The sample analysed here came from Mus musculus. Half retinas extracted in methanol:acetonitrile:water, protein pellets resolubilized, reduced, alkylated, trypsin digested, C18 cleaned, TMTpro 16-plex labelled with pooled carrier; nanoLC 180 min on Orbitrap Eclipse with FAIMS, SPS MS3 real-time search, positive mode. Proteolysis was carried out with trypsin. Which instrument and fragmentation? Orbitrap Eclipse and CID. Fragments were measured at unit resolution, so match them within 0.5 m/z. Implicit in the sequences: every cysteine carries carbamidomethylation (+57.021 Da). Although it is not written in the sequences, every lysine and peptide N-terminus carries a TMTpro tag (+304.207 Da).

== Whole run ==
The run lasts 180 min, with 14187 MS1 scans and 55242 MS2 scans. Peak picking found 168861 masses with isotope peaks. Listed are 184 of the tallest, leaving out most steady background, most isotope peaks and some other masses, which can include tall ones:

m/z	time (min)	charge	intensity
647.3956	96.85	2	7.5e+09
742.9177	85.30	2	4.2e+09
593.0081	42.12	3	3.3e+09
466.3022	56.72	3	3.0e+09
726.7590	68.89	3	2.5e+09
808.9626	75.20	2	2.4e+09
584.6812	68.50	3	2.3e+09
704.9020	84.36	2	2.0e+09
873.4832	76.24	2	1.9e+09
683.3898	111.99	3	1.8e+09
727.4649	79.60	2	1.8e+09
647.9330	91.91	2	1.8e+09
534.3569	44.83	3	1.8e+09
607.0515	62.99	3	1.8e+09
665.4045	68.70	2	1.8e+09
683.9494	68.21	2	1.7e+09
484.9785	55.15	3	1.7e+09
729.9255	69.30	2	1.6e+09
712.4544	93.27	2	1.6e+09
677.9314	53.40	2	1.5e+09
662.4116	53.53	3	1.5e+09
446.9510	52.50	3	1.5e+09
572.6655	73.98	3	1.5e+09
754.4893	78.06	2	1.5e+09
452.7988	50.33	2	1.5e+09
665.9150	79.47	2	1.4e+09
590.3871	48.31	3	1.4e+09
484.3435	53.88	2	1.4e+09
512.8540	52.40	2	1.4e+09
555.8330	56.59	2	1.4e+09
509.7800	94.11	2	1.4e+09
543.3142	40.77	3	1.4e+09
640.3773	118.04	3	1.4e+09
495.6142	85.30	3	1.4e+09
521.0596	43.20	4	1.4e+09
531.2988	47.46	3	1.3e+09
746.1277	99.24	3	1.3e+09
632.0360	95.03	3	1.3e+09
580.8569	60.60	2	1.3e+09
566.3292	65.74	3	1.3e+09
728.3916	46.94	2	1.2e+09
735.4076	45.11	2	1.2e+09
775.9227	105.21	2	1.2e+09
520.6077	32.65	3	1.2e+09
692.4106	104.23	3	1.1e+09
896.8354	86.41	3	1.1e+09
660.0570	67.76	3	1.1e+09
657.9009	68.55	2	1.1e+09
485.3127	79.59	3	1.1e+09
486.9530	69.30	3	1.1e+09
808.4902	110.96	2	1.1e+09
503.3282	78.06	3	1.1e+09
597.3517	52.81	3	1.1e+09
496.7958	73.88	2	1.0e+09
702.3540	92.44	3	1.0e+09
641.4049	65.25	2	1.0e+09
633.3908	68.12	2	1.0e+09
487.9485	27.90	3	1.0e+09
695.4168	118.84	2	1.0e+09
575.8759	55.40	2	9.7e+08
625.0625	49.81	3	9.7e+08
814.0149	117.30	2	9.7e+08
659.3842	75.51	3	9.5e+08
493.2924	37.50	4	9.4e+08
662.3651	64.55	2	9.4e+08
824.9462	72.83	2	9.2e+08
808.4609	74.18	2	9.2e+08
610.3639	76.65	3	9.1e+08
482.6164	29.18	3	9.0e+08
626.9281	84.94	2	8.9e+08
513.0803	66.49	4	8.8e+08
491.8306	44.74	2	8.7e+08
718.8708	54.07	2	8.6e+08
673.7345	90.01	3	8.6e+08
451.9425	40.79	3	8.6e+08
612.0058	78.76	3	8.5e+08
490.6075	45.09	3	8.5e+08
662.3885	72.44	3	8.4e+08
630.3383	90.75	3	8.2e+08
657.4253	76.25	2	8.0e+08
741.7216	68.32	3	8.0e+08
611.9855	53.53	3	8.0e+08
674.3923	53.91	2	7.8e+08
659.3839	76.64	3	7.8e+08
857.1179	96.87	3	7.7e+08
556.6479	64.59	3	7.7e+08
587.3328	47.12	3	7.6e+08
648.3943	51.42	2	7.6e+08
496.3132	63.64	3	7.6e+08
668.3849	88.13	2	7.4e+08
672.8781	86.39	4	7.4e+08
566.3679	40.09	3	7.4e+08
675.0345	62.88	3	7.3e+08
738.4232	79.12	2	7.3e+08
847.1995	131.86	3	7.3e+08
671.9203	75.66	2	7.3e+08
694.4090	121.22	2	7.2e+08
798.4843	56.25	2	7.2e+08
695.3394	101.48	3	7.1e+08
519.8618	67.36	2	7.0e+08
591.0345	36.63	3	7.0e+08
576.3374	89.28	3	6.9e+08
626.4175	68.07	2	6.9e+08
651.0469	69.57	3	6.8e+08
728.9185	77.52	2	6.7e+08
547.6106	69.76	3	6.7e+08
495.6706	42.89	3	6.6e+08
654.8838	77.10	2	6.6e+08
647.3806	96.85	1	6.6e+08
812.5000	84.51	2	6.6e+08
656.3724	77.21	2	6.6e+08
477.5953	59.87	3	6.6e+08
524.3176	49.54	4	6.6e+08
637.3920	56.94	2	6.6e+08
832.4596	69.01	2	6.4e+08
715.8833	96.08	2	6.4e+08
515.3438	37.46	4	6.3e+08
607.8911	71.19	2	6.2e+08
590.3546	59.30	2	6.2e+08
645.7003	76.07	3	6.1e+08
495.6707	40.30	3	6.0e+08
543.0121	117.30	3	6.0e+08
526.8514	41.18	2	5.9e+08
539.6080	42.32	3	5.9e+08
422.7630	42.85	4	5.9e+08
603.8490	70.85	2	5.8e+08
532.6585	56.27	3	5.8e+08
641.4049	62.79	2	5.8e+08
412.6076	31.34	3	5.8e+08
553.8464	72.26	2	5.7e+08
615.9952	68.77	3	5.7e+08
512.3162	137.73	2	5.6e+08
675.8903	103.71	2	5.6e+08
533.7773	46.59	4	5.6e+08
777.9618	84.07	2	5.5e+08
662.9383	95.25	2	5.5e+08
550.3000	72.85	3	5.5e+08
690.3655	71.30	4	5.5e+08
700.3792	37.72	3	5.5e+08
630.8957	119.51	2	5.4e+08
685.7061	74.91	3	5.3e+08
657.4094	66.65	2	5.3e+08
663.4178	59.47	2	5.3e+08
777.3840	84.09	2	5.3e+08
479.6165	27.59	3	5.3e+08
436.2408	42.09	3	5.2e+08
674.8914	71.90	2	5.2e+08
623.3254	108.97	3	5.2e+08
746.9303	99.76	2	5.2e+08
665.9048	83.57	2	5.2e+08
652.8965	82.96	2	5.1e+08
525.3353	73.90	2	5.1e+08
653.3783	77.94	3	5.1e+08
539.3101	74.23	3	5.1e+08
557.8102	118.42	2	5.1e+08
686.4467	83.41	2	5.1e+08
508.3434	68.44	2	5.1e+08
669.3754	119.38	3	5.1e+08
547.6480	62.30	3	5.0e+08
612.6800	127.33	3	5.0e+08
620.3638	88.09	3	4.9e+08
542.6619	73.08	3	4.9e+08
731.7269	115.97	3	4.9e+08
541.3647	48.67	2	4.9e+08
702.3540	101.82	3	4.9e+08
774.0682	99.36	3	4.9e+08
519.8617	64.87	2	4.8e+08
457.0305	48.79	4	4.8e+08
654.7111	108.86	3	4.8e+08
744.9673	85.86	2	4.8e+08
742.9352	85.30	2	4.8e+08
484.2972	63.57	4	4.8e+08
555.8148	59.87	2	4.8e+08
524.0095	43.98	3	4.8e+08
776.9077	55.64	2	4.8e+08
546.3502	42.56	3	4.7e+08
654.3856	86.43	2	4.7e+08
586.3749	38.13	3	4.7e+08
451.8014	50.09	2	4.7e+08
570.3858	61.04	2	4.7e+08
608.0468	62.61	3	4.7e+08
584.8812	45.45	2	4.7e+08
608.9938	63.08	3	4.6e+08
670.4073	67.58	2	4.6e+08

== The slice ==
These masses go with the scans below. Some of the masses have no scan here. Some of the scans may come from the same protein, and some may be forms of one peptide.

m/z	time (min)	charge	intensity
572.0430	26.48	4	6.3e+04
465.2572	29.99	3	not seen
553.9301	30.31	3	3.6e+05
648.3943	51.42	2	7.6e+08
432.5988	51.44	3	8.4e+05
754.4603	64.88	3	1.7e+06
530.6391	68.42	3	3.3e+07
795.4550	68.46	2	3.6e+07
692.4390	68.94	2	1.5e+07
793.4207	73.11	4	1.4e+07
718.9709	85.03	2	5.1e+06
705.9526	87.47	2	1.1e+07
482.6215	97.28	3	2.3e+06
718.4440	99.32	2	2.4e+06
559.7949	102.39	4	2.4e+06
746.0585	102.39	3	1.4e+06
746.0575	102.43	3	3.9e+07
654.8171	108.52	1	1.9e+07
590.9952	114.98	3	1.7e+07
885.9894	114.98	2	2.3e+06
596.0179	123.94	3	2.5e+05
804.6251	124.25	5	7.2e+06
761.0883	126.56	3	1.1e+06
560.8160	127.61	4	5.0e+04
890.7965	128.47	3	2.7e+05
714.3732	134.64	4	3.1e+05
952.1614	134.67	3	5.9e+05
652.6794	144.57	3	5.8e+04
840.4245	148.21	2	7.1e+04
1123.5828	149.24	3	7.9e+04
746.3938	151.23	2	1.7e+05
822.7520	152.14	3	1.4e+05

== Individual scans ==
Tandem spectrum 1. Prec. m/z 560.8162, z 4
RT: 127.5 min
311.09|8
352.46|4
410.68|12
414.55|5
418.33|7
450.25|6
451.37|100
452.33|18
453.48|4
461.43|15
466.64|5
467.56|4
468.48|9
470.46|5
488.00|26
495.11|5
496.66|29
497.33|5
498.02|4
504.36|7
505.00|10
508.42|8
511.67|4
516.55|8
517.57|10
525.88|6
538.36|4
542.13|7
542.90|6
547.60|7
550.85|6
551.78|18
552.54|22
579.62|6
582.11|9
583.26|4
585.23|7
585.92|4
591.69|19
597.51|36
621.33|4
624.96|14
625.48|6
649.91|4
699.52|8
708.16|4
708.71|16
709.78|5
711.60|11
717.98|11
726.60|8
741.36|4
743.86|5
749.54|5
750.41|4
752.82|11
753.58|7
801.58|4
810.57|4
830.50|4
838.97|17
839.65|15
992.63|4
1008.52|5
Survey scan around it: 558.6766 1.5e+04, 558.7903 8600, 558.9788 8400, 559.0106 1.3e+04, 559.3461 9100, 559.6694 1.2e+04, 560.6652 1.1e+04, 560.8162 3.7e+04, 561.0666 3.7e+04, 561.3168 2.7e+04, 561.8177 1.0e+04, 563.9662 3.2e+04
Proposed peptide: EEWATAIQTVADGLK 99%
From: RAC-alpha serine/threonine-protein kinase (Akt1, P31750)
Fragment assignments: [(451.37, "y1"), (452.33, "y1 isotope"), (838.97, "b13++"), (839.65, "y13++"), (461.43, "b5++"), (624.96, "y9++"), (752.82, "b11++"), (504.36, "y7++"), (992.63, "b6"), (621.33, "y3")]

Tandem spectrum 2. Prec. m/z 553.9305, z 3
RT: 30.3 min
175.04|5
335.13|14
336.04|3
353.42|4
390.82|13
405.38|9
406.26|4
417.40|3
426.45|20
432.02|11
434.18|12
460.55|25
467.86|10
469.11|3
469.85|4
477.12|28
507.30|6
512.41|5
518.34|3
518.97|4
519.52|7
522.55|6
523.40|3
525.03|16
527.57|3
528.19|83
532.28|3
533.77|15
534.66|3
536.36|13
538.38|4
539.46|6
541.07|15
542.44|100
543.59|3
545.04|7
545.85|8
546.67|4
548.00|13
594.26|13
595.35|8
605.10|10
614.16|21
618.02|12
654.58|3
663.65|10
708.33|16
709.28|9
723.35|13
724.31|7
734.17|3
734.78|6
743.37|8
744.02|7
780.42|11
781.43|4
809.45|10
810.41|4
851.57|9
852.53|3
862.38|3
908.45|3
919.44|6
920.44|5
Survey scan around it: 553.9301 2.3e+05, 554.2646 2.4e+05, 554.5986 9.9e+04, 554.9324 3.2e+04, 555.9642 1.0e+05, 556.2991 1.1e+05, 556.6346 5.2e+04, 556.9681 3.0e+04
Proposed peptide: TTSEGATNCVCR 99%
From: Ephrin type-B receptor 2 (Ephb2, P54763)
Fragment assignments: [(477.12, "b7++"), (614.16, "b9++"), (426.45, "b6++"), (708.33, "y5"), (533.77, "y9++ or b8++"), (335.13, "y2"), (723.35, "b4"), (390.82, "b5++"), (594.26, "y4"), (548.00, "prec-H2O+++"), (434.18, "y3"), (780.42, "b5"), (467.86, "b7-H2O++"), (663.65, "b10++"), (809.45, "y6"), (405.38, "y6++"), (851.57, "b6"), (709.28, "y5 isotope"), (743.37, "b11++"), (724.31, "b4 isotope"), (507.30, "b2"), (175.04, "y1"), (781.43, "b5 isotope"), (810.41, "y6 isotope"), (852.53, "b6 isotope"), (862.38, "y7-H2O")]

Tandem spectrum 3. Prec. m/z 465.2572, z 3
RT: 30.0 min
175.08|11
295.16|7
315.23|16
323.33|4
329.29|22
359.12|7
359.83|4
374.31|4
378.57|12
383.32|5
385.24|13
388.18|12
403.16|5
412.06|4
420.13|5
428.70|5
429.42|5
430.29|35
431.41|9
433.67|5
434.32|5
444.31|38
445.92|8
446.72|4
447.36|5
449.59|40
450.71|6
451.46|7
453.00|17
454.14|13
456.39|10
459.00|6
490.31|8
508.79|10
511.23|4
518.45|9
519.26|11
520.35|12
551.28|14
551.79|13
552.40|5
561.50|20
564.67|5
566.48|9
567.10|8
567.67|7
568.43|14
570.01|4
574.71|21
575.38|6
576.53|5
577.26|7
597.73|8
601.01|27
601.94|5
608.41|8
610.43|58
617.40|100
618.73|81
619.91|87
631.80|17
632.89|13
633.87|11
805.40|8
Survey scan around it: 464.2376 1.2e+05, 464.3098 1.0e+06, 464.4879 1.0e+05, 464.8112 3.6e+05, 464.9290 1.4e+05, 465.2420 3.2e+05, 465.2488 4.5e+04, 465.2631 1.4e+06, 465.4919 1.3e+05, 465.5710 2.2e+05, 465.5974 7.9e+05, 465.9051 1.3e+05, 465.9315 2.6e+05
Proposed peptide: QRGEEMIAR 99%
From: Dystonin (Dst, Q91ZU6)
Fragment assignments: [(610.43, "b8++"), (574.71, "b7++"), (561.50, "a2"), (453.00, "b5++"), (388.18, "b4++"), (175.08, "y1"), (518.45, "b6++"), (490.31, "y4"), (805.40, "y7"), (359.12, "y3"), (403.16, "y7++")]

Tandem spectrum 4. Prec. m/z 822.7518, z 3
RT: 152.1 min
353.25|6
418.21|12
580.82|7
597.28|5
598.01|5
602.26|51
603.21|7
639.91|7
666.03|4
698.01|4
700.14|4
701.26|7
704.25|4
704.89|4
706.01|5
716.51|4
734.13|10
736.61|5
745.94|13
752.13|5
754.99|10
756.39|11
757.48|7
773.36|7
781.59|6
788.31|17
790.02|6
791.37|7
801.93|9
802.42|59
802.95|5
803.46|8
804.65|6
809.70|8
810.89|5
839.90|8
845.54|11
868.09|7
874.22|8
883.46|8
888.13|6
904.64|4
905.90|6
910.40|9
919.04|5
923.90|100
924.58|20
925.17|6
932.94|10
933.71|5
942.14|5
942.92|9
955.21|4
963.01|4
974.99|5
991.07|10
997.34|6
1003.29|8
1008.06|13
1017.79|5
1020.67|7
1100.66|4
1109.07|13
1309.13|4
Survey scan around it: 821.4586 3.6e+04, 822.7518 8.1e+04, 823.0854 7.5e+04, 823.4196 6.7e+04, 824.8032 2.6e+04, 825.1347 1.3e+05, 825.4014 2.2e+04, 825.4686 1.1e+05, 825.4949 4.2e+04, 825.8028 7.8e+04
Proposed peptide: FADVLGLEEETLGSVPSPACA 90%
From: Ubiquitin carboxyl-terminal hydrolase isozyme L1 (Uchl1, Q9R0P9)
Fragment assignments: [(923.90, "b15-H2O++"), (802.42, "b12-H2O++"), (602.26, "y6"), (788.31, "y8"), (745.94, "b11-H2O++"), (1109.07, "b19++"), (418.21, "y4"), (845.54, "y9"), (932.94, "b15++"), (754.99, "b11++"), (883.46, "b14++"), (603.21, "y6 isotope"), (701.26, "y7"), (1020.67, "b7")]

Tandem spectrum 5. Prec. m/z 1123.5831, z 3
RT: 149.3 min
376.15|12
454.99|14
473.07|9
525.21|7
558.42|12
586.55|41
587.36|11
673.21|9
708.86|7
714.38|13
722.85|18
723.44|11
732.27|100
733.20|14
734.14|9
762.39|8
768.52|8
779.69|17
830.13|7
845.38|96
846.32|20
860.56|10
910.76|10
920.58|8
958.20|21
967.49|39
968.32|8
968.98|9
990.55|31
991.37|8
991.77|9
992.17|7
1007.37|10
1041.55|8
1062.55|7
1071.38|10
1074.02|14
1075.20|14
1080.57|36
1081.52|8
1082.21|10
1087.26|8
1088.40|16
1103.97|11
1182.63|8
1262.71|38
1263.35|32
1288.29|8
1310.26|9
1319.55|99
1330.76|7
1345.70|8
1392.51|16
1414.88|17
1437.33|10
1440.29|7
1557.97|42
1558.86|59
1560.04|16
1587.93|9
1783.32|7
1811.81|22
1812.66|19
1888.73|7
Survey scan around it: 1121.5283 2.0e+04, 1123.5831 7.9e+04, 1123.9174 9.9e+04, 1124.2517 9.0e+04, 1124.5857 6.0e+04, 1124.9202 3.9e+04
Proposed peptide: APLPPPLPEEVIPQPDSSLEILPEDEDGA 90%
From: TBC1 domain family member 17 (Tbc1d17, Q8BYH7)
Fragment assignments: [(732.27, "y7"), (1319.55, "b22++"), (845.38, "y8"), (1557.97, "b12"), (586.55, "b3"), (1262.71, "b21++"), (990.55, "b7"), (1811.81, "y17"), (846.32, "y8 isotope"), (1812.66, "y17 isotope"), (779.69, "b12++"), (733.20, "y7 isotope"), (558.42, "a3"), (376.15, "b1"), (587.36, "b3 isotope"), (860.56, "b6-NH3"), (1310.26, "b22-H2O++"), (762.39, "b5-H2O"), (1041.55, "b17++"), (991.37, "b7 isotope"), (1182.63, "y11-H2O"), (1345.70, "b10")]

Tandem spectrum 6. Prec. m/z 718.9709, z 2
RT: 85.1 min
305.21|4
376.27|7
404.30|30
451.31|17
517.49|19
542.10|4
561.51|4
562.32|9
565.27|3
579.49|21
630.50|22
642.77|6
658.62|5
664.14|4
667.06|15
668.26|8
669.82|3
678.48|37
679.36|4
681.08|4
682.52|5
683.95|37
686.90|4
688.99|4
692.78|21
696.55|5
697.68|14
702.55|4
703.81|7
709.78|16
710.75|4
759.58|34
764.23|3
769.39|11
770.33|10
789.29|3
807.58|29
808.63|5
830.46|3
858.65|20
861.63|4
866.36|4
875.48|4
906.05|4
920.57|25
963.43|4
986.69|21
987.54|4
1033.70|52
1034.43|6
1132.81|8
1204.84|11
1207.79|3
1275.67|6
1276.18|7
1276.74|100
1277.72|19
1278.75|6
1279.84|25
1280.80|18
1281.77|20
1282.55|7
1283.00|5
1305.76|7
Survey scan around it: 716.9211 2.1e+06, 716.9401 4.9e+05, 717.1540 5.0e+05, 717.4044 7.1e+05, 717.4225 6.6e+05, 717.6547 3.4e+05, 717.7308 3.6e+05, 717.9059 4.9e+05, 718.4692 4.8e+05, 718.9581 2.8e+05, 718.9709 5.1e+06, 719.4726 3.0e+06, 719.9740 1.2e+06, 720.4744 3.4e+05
Proposed peptide: VLLEVQK 98%
From: Protein kinase C and casein kinase substrate in neurons protein 2 (Pacsin2, Q9WVE8)
Fragment assignments: [(1033.70, "y6"), (678.48, "y3"), (759.58, "b4"), (404.30, "b1"), (807.58, "y4"), (920.57, "y5"), (630.50, "b3"), (579.49, "y2"), (986.69, "b6"), (858.65, "b5"), (517.49, "b2 or y6++"), (451.31, "y1"), (709.78, "prec-H2O++"), (562.32, "y2-NH3"), (376.27, "a1"), (808.63, "y4 isotope"), (561.51, "y2-H2O"), (679.36, "y3 isotope"), (987.54, "b6 isotope")]

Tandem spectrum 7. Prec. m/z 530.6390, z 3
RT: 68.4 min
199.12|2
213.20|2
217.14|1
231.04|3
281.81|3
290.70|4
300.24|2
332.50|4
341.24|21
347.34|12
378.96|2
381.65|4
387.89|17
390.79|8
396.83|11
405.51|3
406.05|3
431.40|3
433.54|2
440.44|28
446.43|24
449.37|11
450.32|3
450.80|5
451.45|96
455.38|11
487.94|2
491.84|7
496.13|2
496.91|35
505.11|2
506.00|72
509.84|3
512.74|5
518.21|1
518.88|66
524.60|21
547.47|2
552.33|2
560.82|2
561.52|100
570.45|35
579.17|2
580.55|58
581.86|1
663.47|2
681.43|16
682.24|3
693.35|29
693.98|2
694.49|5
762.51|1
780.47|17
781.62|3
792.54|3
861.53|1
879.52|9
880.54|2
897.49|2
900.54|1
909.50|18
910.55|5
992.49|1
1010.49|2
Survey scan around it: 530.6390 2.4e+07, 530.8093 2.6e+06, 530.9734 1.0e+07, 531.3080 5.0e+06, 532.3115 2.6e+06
Proposed peptide: QFLSETEK 99%
From: Ubiquitin carboxyl-terminal hydrolase isozyme L1 (Uchl1, Q9R0P9)
Fragment assignments: [(561.52, "b7-H2O++"), (451.45, "y1"), (506.00, "y6++ or b6++"), (580.55, "y2 or b2"), (570.45, "b7++"), (496.91, "b6-H2O++ or y6-H2O++"), (693.35, "b3"), (440.44, "y5-H2O++"), (446.43, "b5-H2O++"), (341.24, "y3++"), (909.50, "b5"), (780.47, "b4"), (681.43, "y3"), (347.34, "b3++"), (455.38, "b5++"), (449.37, "y5++"), (396.83, "y4-H2O++"), (879.52, "y5-H2O"), (390.79, "b4++"), (910.55, "b5 isotope"), (781.62, "b4 isotope"), (682.24, "y3 isotope"), (406.05, "y4++"), (880.54, "y5-H2O isotope"), (897.49, "y5"), (663.47, "y3-H2O")]

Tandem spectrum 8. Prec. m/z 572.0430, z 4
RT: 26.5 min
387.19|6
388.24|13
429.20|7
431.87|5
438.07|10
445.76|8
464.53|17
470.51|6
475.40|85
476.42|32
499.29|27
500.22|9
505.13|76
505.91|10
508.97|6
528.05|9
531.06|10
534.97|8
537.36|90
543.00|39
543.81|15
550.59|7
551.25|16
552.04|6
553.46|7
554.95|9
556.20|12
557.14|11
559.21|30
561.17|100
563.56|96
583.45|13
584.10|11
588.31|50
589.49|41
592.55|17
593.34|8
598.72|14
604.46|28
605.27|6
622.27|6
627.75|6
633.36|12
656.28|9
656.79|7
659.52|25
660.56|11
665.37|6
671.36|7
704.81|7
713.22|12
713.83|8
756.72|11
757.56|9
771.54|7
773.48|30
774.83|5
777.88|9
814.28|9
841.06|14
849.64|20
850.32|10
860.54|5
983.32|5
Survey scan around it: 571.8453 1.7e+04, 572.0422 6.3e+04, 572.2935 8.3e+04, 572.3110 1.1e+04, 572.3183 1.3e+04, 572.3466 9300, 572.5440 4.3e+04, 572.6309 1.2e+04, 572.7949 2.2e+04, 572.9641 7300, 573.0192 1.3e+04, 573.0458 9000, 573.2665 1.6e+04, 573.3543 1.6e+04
Proposed peptide: HYNHAAANQNSNAISNVR 99%
From: USP6 N-terminal-like protein (Usp6nl, Q80XC3)
Fragment assignments: [(561.17, "y16+++"), (475.40, "y4"), (505.13, "b11+++"), (588.31, "y5"), (543.00, "b12+++ or y10-H2O++"), (476.42, "y4 isotope"), (773.48, "y7"), (659.52, "y6"), (849.64, "b13++"), (464.53, "b5++"), (592.55, "b8++"), (388.24, "y3"), (660.56, "y6 isotope"), (814.28, "b12++"), (656.28, "b9++"), (860.54, "y8")]

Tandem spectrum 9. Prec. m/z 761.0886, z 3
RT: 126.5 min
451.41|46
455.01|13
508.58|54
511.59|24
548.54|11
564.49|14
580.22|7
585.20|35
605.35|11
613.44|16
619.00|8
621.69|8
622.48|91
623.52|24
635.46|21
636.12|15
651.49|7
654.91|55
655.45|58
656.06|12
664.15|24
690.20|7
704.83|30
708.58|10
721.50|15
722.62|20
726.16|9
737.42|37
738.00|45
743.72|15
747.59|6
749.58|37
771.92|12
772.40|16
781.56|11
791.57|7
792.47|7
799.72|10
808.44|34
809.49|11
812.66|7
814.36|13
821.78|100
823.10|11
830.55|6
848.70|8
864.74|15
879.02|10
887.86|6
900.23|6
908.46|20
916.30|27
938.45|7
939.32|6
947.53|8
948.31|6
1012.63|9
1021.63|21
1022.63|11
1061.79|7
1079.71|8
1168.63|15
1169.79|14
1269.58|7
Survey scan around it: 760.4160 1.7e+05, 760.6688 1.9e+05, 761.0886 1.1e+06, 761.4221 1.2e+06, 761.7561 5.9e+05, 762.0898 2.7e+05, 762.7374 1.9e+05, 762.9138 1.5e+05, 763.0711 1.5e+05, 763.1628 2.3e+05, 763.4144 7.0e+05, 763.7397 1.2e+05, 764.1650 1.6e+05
Proposed peptide: GGDINFLFTGFSVNGK 99%
From: BOS complex subunit NOMO1 (Nomo1, Q6GQT9)
Fragment assignments: [(821.78, "b13-H2O++"), (622.48, "y3"), (654.91, "b10-H2O++"), (508.58, "y2"), (451.41, "y1"), (737.42, "b11++"), (585.20, "b8++"), (808.44, "y5"), (916.30, "b15++"), (664.15, "b10++"), (623.52, "y3 isotope"), (635.46, "b9++"), (1021.63, "b7"), (908.46, "b6"), (721.50, "y4"), (1168.63, "b8"), (771.92, "b12-H2O++"), (809.49, "y5 isotope"), (1022.63, "b7 isotope"), (605.35, "y3-NH3"), (1012.63, "y7"), (791.57, "y5-NH3"), (1269.58, "b9"), (830.55, "b13++"), (887.86, "b14++")]

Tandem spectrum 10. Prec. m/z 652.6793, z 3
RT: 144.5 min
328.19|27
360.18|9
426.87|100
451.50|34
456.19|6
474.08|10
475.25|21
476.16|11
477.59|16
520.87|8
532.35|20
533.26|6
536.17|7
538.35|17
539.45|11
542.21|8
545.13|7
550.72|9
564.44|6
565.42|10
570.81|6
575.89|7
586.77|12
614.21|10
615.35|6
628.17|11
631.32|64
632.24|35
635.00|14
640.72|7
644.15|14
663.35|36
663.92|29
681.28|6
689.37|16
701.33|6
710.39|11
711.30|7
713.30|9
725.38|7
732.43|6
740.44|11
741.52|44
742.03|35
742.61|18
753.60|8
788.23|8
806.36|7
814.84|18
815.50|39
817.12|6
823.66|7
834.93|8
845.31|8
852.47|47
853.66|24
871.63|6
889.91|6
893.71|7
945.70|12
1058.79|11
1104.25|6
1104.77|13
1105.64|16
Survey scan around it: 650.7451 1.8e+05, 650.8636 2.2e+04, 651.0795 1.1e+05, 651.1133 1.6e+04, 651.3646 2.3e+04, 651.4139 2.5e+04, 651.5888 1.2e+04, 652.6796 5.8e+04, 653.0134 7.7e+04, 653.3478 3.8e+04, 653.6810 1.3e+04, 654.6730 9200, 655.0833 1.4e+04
Proposed peptide: not identified

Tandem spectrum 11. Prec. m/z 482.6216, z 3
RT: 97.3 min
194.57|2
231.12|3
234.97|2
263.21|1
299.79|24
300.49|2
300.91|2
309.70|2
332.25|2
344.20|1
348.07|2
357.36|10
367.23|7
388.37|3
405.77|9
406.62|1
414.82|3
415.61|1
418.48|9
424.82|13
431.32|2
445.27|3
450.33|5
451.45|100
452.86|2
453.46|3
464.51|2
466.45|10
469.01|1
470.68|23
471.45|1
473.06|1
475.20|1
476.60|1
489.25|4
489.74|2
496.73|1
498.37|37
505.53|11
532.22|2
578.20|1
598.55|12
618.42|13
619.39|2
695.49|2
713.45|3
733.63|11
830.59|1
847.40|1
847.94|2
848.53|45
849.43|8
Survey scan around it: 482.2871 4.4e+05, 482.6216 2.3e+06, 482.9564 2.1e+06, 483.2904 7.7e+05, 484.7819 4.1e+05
Proposed peptide: LSLDDFK 99%
From: Thioredoxin-dependent peroxide reductase, mitochondrial (Prdx3, P20108)
Fragment assignments: [(451.45, "y1"), (848.53, "b5"), (498.37, "b6++"), (299.79, "y2++"), (618.42, "b3"), (424.82, "b5++"), (598.55, "y2"), (733.63, "b4"), (505.53, "b2"), (357.36, "y3++"), (418.48, "b1"), (405.77, "y4-H2O++"), (849.43, "b5 isotope"), (367.23, "b4++"), (414.82, "y4++"), (713.45, "y3"), (695.49, "y3-H2O"), (619.39, "b3 isotope")]

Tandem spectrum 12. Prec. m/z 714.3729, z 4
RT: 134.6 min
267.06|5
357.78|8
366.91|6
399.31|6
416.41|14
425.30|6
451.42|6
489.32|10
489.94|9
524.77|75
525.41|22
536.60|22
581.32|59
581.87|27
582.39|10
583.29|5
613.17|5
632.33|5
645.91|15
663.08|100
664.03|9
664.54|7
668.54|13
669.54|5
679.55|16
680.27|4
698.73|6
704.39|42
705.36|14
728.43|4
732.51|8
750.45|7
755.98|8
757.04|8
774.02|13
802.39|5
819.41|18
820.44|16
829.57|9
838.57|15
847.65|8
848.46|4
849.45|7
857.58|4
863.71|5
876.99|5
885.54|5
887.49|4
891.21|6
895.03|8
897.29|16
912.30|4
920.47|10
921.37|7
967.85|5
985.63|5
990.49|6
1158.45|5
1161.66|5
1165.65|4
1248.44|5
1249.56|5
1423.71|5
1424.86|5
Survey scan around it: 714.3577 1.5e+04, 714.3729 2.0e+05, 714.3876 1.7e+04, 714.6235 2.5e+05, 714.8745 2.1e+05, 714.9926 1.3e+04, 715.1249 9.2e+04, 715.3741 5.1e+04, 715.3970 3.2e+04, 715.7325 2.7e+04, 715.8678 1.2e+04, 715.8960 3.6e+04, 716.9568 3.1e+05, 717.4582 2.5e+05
Proposed peptide: GSITSVQAIYVPADDLTDPAPATTF 90%
From: ATP synthase F(1) complex catalytic subunit beta, mitochondrial (Atp5f1b, P56480)
Fragment assignments: [(663.08, "b10++"), (524.77, "b8++"), (581.32, "b9++"), (704.39, "y7"), (819.41, "y8"), (838.57, "y16-H2O++"), (705.36, "y7 isotope"), (489.32, "b7++"), (920.47, "y9"), (732.51, "b5-H2O"), (849.45, "b6"), (750.45, "b5"), (921.37, "y9 isotope"), (1424.86, "b11 isotope"), (1423.71, "b11"), (1161.66, "b9"), (267.06, "y2")]

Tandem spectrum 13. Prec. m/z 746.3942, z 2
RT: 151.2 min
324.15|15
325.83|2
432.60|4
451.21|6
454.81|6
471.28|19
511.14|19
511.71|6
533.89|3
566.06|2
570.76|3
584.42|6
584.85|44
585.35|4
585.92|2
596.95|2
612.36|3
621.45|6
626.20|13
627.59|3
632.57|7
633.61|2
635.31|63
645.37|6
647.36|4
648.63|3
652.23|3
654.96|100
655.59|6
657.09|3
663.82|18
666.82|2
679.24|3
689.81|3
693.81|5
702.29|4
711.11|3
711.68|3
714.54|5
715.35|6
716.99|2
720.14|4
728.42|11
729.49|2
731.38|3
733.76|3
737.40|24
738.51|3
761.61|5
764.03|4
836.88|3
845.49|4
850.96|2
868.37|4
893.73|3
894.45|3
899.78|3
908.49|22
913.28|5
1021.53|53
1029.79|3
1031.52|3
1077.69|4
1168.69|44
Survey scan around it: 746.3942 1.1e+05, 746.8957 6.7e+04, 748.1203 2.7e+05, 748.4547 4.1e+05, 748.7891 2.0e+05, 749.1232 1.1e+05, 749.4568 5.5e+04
Compared with scan 9, the neutral mass is about 789.47 Da lighter. The peaks in common include scan 9's b6, b7 and b8.
Proposed peptide: GGDINFLFTGF 99%
From: BOS complex subunit NOMO1 (Nomo1, Q6GQT9)
Fragment assignments: [(1021.53, "b7"), (1168.69, "b8"), (737.40, "prec-H2O++"), (908.49, "b6"), (471.28, "y4"), (324.15, "y3"), (584.42, "y5"), (761.61, "b5"), (845.49, "y7"), (647.36, "b4"), (731.38, "y6")]

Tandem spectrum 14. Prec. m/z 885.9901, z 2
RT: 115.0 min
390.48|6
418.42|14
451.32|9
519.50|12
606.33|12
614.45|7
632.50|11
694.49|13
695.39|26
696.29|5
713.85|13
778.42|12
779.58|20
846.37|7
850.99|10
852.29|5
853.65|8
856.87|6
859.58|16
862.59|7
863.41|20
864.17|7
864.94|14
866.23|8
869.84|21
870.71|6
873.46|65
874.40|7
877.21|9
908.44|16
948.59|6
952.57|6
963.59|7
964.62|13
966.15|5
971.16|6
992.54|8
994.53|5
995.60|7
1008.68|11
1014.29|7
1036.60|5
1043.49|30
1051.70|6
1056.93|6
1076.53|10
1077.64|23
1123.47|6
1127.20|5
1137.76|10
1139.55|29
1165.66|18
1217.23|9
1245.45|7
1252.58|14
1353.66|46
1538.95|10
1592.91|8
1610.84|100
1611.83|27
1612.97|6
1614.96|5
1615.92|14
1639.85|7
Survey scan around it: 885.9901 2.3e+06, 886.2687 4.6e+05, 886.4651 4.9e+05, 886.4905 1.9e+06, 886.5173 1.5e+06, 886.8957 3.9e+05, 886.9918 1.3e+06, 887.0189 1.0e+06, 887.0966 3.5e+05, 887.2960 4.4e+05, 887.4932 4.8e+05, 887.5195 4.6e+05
Proposed peptide: LTIFEQENFLGR 99%
From: Beta-crystallin A4 (Cryba4, Q9JJV0)
Fragment assignments: [(1353.66, "y11"), (1139.55, "y9"), (779.58, "b4"), (863.41, "y7"), (1165.66, "b7"), (908.44, "b5"), (418.42, "b1"), (1252.58, "y10"), (606.33, "y5"), (519.50, "b2"), (632.50, "b3"), (877.21, "prec-H2O++"), (992.54, "y8"), (846.37, "y7-NH3"), (614.45, "b3-H2O"), (390.48, "a1"), (1036.60, "b6")]

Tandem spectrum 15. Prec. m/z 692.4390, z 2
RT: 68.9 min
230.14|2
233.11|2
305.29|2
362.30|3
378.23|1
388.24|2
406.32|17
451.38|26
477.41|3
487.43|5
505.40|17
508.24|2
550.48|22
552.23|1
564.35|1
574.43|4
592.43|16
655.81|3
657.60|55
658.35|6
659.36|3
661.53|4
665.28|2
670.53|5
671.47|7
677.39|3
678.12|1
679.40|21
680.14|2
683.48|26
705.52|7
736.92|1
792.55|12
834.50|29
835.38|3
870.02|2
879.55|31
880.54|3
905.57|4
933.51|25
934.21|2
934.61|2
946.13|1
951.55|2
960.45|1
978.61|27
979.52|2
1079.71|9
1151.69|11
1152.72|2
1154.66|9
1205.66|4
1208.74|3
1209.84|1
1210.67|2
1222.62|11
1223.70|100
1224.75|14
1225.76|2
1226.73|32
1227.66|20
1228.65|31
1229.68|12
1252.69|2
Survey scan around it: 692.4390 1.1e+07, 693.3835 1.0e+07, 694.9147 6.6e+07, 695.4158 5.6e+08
Proposed peptide: TVSIEVK 99%
From: Methyl-CpG-binding protein 2 (Mecp2, Q9Z2D6)
Fragment assignments: [(879.55, "y5"), (834.50, "b5"), (978.61, "y6"), (451.38, "y1"), (683.48, "prec-H2O++"), (933.51, "b6"), (550.48, "y2"), (679.40, "y3"), (505.40, "b2"), (406.32, "b1"), (592.43, "b3"), (792.55, "y4"), (705.52, "b4"), (487.43, "b2-H2O"), (661.53, "y3-H2O"), (574.43, "b3-H2O"), (905.57, "a6"), (835.38, "b5 isotope"), (477.41, "a2"), (880.54, "y5 isotope"), (979.52, "y6 isotope")]

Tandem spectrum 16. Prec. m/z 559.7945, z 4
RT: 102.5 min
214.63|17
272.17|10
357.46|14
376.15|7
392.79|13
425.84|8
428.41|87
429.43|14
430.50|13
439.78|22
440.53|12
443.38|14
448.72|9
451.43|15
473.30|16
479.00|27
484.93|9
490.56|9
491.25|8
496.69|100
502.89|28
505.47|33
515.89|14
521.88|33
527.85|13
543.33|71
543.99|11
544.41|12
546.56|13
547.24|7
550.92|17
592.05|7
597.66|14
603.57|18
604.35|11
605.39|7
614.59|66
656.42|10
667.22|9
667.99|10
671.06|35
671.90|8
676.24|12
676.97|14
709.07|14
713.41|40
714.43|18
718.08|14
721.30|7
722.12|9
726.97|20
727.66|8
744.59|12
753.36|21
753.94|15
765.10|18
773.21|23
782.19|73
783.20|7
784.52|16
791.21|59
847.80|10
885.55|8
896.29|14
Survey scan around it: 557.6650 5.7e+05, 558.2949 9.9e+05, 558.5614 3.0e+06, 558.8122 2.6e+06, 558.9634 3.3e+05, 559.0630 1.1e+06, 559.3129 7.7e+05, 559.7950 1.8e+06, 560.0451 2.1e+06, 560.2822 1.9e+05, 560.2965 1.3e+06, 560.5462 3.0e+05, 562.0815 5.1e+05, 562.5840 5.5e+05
Proposed peptide: ACGDSTLTQITAGLDPVGR 99%
From: Guanine nucleotide-binding protein G(I)/G(S)/G(T) subunit beta-2 (Gnb2, P62880)
Fragment assignments: [(428.41, "y4"), (782.19, "b13-H2O++"), (543.33, "y5"), (614.59, "y12++"), (791.21, "b13++"), (713.41, "y7"), (671.06, "y13++"), (505.47, "b7++"), (726.97, "b11++"), (714.43, "y7 isotope"), (765.10, "y15++"), (784.52, "y8"), (896.29, "b6 or b15-H2O++"), (357.46, "y7++"), (443.38, "y9++"), (429.43, "y4 isotope"), (718.08, "b11-H2O++"), (847.80, "b14++"), (656.42, "y6"), (885.55, "y9"), (376.15, "b1"), (721.30, "y14++")]

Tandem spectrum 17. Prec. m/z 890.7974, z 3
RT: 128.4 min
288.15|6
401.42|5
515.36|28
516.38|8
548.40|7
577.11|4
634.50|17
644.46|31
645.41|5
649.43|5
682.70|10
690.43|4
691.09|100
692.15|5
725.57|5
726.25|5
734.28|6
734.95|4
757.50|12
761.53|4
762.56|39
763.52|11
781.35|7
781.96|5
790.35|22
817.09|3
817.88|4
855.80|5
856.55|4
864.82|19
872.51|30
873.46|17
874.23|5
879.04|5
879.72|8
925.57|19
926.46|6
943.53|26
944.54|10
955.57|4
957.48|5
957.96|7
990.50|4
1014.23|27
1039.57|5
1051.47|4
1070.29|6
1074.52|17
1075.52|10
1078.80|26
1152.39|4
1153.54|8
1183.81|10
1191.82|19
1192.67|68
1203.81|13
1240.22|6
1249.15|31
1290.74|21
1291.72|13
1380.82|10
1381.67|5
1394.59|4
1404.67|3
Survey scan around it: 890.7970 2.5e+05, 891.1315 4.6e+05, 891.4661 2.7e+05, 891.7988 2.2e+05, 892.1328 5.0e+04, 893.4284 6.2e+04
Proposed peptide: GSVTIYNNNLSEMADLENILR 99%
From: ABC-type organic anion transporter ABCA8B (Abca8b, Q8K440)
Fragment assignments: [(691.09, "b10++"), (762.56, "b5"), (644.46, "y5"), (872.51, "y7"), (515.36, "y4"), (1014.23, "b16++"), (1078.80, "b17++"), (943.53, "y8"), (1290.74, "y11"), (925.57, "b6"), (1074.52, "y9"), (634.50, "b9++"), (1291.72, "y11 isotope"), (757.50, "y6"), (763.52, "b5 isotope"), (1075.52, "y9 isotope"), (944.54, "y8 isotope"), (1380.82, "b10"), (1153.54, "b8"), (516.38, "y4 isotope"), (548.40, "b3"), (288.15, "y2"), (926.46, "b6 isotope"), (649.43, "b4"), (1381.67, "b10 isotope"), (401.42, "y3"), (1039.57, "b7"), (645.41, "y5 isotope"), (957.48, "b15++"), (725.57, "b11-H2O++")]

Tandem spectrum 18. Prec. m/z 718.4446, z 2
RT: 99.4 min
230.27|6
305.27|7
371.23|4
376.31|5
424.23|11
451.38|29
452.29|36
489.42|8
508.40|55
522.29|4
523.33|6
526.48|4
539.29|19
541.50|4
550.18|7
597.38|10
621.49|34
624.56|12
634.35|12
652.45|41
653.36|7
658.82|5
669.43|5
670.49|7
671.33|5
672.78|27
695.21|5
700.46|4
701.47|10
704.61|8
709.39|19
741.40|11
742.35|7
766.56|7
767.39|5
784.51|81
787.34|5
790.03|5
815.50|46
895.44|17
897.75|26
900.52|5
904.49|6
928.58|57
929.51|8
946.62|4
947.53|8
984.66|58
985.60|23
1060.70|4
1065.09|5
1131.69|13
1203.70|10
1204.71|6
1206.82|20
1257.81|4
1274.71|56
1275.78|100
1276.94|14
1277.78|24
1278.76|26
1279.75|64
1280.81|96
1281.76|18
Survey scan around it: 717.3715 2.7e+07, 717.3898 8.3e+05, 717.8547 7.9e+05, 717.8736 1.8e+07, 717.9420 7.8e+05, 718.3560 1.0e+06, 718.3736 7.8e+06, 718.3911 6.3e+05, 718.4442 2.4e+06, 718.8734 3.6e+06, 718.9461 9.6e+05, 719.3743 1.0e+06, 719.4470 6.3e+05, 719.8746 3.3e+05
Proposed peptide: FSIYLGK 99%
From: Arrestin-C (Arr3, Q9EQP6)
Fragment assignments: [(784.51, "y4"), (984.66, "y6"), (928.58, "b5"), (508.40, "y2"), (815.50, "b4"), (652.45, "b3"), (452.29, "b1"), (621.49, "y3"), (451.38, "y1"), (897.75, "y5"), (709.39, "prec-H2O++"), (539.29, "b2"), (634.35, "b3-H2O"), (624.56, "a3"), (424.23, "a1"), (929.51, "b5 isotope"), (766.56, "y4-H2O"), (653.36, "b3 isotope"), (900.52, "a5"), (522.29, "b2-NH3")]

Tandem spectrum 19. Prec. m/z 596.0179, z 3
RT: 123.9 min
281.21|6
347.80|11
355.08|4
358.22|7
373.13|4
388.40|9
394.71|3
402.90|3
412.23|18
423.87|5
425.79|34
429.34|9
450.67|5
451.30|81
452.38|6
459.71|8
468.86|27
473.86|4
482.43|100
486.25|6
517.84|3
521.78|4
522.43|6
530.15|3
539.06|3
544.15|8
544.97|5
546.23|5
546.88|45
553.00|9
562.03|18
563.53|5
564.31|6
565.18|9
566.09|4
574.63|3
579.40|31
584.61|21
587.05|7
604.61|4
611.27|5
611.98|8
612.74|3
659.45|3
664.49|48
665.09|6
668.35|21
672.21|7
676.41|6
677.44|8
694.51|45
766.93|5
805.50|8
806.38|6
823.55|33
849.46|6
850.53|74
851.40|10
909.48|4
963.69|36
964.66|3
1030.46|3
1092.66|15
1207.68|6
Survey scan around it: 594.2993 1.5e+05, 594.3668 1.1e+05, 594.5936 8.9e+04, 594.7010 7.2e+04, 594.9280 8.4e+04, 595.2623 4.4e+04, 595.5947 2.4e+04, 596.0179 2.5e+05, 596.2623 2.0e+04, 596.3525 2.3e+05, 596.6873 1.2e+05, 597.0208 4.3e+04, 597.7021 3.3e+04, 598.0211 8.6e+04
Proposed peptide: FIVWLEDQK 99%
From: RNA transcription, translation and transport factor protein (RTRAF, Q9CQE8)
Fragment assignments: [(482.43, "b5++"), (451.30, "y1"), (850.53, "b4"), (664.49, "b3"), (694.51, "y3"), (546.88, "b6++"), (963.69, "b5"), (425.79, "b4++"), (823.55, "y4"), (579.40, "y2"), (468.86, "y5++"), (668.35, "b8++ or y8++"), (412.23, "y4++"), (562.03, "y6++"), (1092.66, "b6"), (347.80, "y3++"), (851.40, "b4 isotope"), (553.00, "y6-H2O++"), (805.50, "y4-H2O"), (459.71, "y5-H2O++"), (677.44, "y3-NH3"), (676.41, "y3-H2O"), (1207.68, "b7"), (611.27, "y7++"), (964.66, "b5 isotope")]

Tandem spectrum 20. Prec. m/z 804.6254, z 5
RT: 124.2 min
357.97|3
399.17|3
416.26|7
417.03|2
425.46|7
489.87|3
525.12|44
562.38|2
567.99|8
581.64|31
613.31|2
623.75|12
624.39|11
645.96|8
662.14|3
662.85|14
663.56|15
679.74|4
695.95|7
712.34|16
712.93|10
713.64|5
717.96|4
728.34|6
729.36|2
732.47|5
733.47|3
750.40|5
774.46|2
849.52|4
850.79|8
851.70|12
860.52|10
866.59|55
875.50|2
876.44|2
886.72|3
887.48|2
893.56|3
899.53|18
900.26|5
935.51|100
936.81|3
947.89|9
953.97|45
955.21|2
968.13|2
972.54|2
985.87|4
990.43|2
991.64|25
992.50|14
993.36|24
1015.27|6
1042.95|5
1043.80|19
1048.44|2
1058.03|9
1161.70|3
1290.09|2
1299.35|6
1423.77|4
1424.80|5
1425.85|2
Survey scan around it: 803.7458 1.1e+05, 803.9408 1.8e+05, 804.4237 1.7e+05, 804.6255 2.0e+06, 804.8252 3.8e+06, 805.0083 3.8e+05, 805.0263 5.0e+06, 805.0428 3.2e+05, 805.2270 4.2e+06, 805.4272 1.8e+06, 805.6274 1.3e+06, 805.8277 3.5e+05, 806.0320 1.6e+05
Relative to scan 12, this peptide measures about 1164.63 Da heavier. The peaks in common include that scan's b5, b6, b8++, b9, b9++, b10++ and b11.
Proposed peptide: GSITSVQAIYVPADDLTDPAPATTFAHLDATTVLSR 90%
From: ATP synthase F(1) complex catalytic subunit beta, mitochondrial (Atp5f1b, P56480)
Fragment assignments: [(866.59, "y25+++"), (953.97, "y27+++"), (525.12, "b8++"), (581.64, "b9++"), (991.64, "y28+++"), (899.53, "y26+++"), (712.34, "b11++"), (663.56, "b4"), (662.85, "b10++"), (623.75, "y18+++"), (1058.03, "y30+++"), (750.40, "b5"), (732.47, "b5-H2O"), (1042.95, "y20++"), (849.52, "b6"), (1423.77, "b11"), (886.72, "y17++"), (1161.70, "b9"), (662.14, "y19+++"), (562.38, "b3")]

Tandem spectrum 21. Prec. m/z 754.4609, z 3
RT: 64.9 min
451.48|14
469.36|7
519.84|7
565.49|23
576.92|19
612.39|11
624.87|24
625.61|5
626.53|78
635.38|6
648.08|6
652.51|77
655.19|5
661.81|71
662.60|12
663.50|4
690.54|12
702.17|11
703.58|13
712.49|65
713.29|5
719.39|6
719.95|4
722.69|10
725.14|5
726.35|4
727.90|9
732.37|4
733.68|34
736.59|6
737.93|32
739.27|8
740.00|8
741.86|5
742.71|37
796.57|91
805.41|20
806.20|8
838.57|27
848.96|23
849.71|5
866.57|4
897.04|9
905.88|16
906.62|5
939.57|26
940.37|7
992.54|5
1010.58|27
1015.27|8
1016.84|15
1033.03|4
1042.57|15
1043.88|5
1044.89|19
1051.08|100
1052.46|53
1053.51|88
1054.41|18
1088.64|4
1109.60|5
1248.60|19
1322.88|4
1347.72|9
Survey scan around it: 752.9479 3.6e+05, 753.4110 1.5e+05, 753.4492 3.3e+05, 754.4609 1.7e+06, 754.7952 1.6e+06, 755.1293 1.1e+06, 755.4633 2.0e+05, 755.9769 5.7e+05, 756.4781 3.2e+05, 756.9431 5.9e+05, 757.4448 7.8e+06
Proposed peptide: SKLTNVATSVSNK 99%
From: Vesicular inhibitory amino acid transporter (Slc32a1, O35633)
Fragment assignments: [(796.57, "a2"), (626.53, "b6++"), (652.51, "y3"), (661.81, "b7++"), (712.49, "b8++"), (1010.58, "y7"), (838.57, "y5"), (939.57, "y6"), (565.49, "y2"), (848.96, "b11++"), (805.41, "b10++"), (576.92, "b5++"), (451.48, "y1"), (703.58, "b8-H2O++"), (612.39, "y9++"), (897.04, "b12-H2O++"), (469.36, "b3++"), (519.84, "b4++"), (940.37, "y6 isotope"), (719.39, "y11++"), (635.38, "y3-NH3"), (1109.60, "y8"), (1322.88, "b7")]

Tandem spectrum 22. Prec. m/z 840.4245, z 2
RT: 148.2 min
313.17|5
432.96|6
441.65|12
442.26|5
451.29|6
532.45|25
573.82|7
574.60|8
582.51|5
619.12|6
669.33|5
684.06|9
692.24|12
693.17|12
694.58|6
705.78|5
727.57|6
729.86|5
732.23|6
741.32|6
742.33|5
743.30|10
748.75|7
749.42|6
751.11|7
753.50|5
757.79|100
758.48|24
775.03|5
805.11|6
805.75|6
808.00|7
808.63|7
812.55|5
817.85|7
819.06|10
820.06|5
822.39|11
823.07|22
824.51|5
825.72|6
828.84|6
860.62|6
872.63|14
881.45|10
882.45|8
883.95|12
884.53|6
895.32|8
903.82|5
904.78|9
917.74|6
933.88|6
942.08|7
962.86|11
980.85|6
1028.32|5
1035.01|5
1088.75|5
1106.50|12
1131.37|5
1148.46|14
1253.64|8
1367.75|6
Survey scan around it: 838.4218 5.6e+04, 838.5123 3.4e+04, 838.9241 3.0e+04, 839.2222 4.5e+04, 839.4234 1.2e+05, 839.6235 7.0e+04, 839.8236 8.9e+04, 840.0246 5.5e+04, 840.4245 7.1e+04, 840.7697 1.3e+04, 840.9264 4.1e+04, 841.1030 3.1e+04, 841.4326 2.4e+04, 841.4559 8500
Proposed peptide: QVPNESFFNFF 99%
From: Nucleosome assembly protein 1-like 4 (Nap1l4, Q78ZA7)
Fragment assignments: [(532.45, "b2"), (872.63, "b5"), (1148.46, "y9"), (1106.50, "b7"), (743.30, "b4"), (1253.64, "b8"), (1367.75, "b9"), (313.17, "y2")]

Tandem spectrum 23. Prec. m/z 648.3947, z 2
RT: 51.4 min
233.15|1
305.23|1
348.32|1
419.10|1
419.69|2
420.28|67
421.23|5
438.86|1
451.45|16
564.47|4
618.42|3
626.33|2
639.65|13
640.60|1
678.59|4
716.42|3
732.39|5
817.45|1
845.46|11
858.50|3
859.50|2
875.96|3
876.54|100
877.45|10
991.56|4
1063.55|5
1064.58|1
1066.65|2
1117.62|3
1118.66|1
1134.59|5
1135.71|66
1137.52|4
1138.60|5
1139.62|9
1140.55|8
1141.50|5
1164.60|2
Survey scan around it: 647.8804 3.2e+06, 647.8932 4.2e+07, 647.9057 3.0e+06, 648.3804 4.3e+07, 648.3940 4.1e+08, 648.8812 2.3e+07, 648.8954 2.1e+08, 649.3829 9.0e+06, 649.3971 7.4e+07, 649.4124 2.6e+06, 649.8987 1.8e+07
Proposed peptide: DSGAPIK 85%
From: ATP synthase F(1) complex catalytic subunit beta, mitochondrial (Atp5f1b, P56480)
Fragment assignments: [(876.54, "y6"), (420.28, "b1"), (451.45, "y1"), (639.65, "prec-H2O++"), (845.46, "b6"), (877.45, "y6 isotope"), (421.23, "b1 isotope"), (732.39, "b5"), (564.47, "y2"), (858.50, "y6-H2O")]

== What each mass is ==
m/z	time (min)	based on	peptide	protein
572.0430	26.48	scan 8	HYNHAAANQNSNAISNVR	Usp6nl
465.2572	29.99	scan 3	QRGEEMIAR	Dst
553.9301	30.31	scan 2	TTSEGATNCVCR	Ephb2
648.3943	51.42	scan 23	DSGAPIK	Atp5f1b
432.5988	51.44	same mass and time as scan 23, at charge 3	DSGAPIK	Atp5f1b
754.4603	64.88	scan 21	SKLTNVATSVSNK	Slc32a1
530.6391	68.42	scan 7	QFLSETEK	Uchl1
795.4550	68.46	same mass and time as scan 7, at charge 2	QFLSETEK	Uchl1
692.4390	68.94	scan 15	TVSIEVK	Mecp2
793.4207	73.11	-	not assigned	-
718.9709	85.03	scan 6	VLLEVQK	Pacsin2
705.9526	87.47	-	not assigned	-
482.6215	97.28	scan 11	LSLDDFK	Prdx3
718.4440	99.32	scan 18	FSIYLGK	Arr3
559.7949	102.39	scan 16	ACGDSTLTQITAGLDPVGR	Gnb2
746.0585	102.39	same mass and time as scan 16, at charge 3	ACGDSTLTQITAGLDPVGR	Gnb2
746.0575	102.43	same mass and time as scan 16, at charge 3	ACGDSTLTQITAGLDPVGR	Gnb2
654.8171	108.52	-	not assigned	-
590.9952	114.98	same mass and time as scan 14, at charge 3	LTIFEQENFLGR	Cryba4
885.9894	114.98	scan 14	LTIFEQENFLGR	Cryba4
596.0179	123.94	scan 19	FIVWLEDQK	RTRAF
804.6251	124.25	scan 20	GSITSVQAIYVPADDLTDPAPATTFAHLDATTVLSR	Atp5f1b
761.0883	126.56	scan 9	GGDINFLFTGFSVNGK	Nomo1
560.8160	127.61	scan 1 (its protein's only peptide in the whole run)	EEWATAIQTVADGLK	Akt1 (rests on one peptide)
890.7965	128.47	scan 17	GSVTIYNNNLSEMADLENILR	Abca8b
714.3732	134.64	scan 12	GSITSVQAIYVPADDLTDPAPATTF	Atp5f1b
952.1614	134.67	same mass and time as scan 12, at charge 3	GSITSVQAIYVPADDLTDPAPATTF	Atp5f1b
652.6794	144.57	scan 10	not assigned	-
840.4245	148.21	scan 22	QVPNESFFNFF	Nap1l4
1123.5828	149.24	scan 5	APLPPPLPEEVIPQPDSSLEILPEDEDGA	Tbc1d17
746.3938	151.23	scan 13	GGDINFLFTGF	Nomo1
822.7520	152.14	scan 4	FADVLGLEEETLGSVPSPACA	Uchl1

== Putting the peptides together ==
- Scans 4 and 7: 2 peptides of Ubiquitin carboxyl-terminal hydrolase isozyme L1 (Uchl1, Q9R0P9). These scans cover residues 28-48 and 116-123 of its 223 residues.
- Scans 9 and 13: 2 peptides of BOS complex subunit NOMO1 (Nomo1, Q6GQT9). These scans cover residues 111-126 of its 1214 residues.
- Scans 12, 20 and 23: 3 peptides of ATP synthase F(1) complex catalytic subunit beta, mitochondrial (Atp5f1b, P56480). These scans cover residues 127-133 and 352-387 of its 529 residues.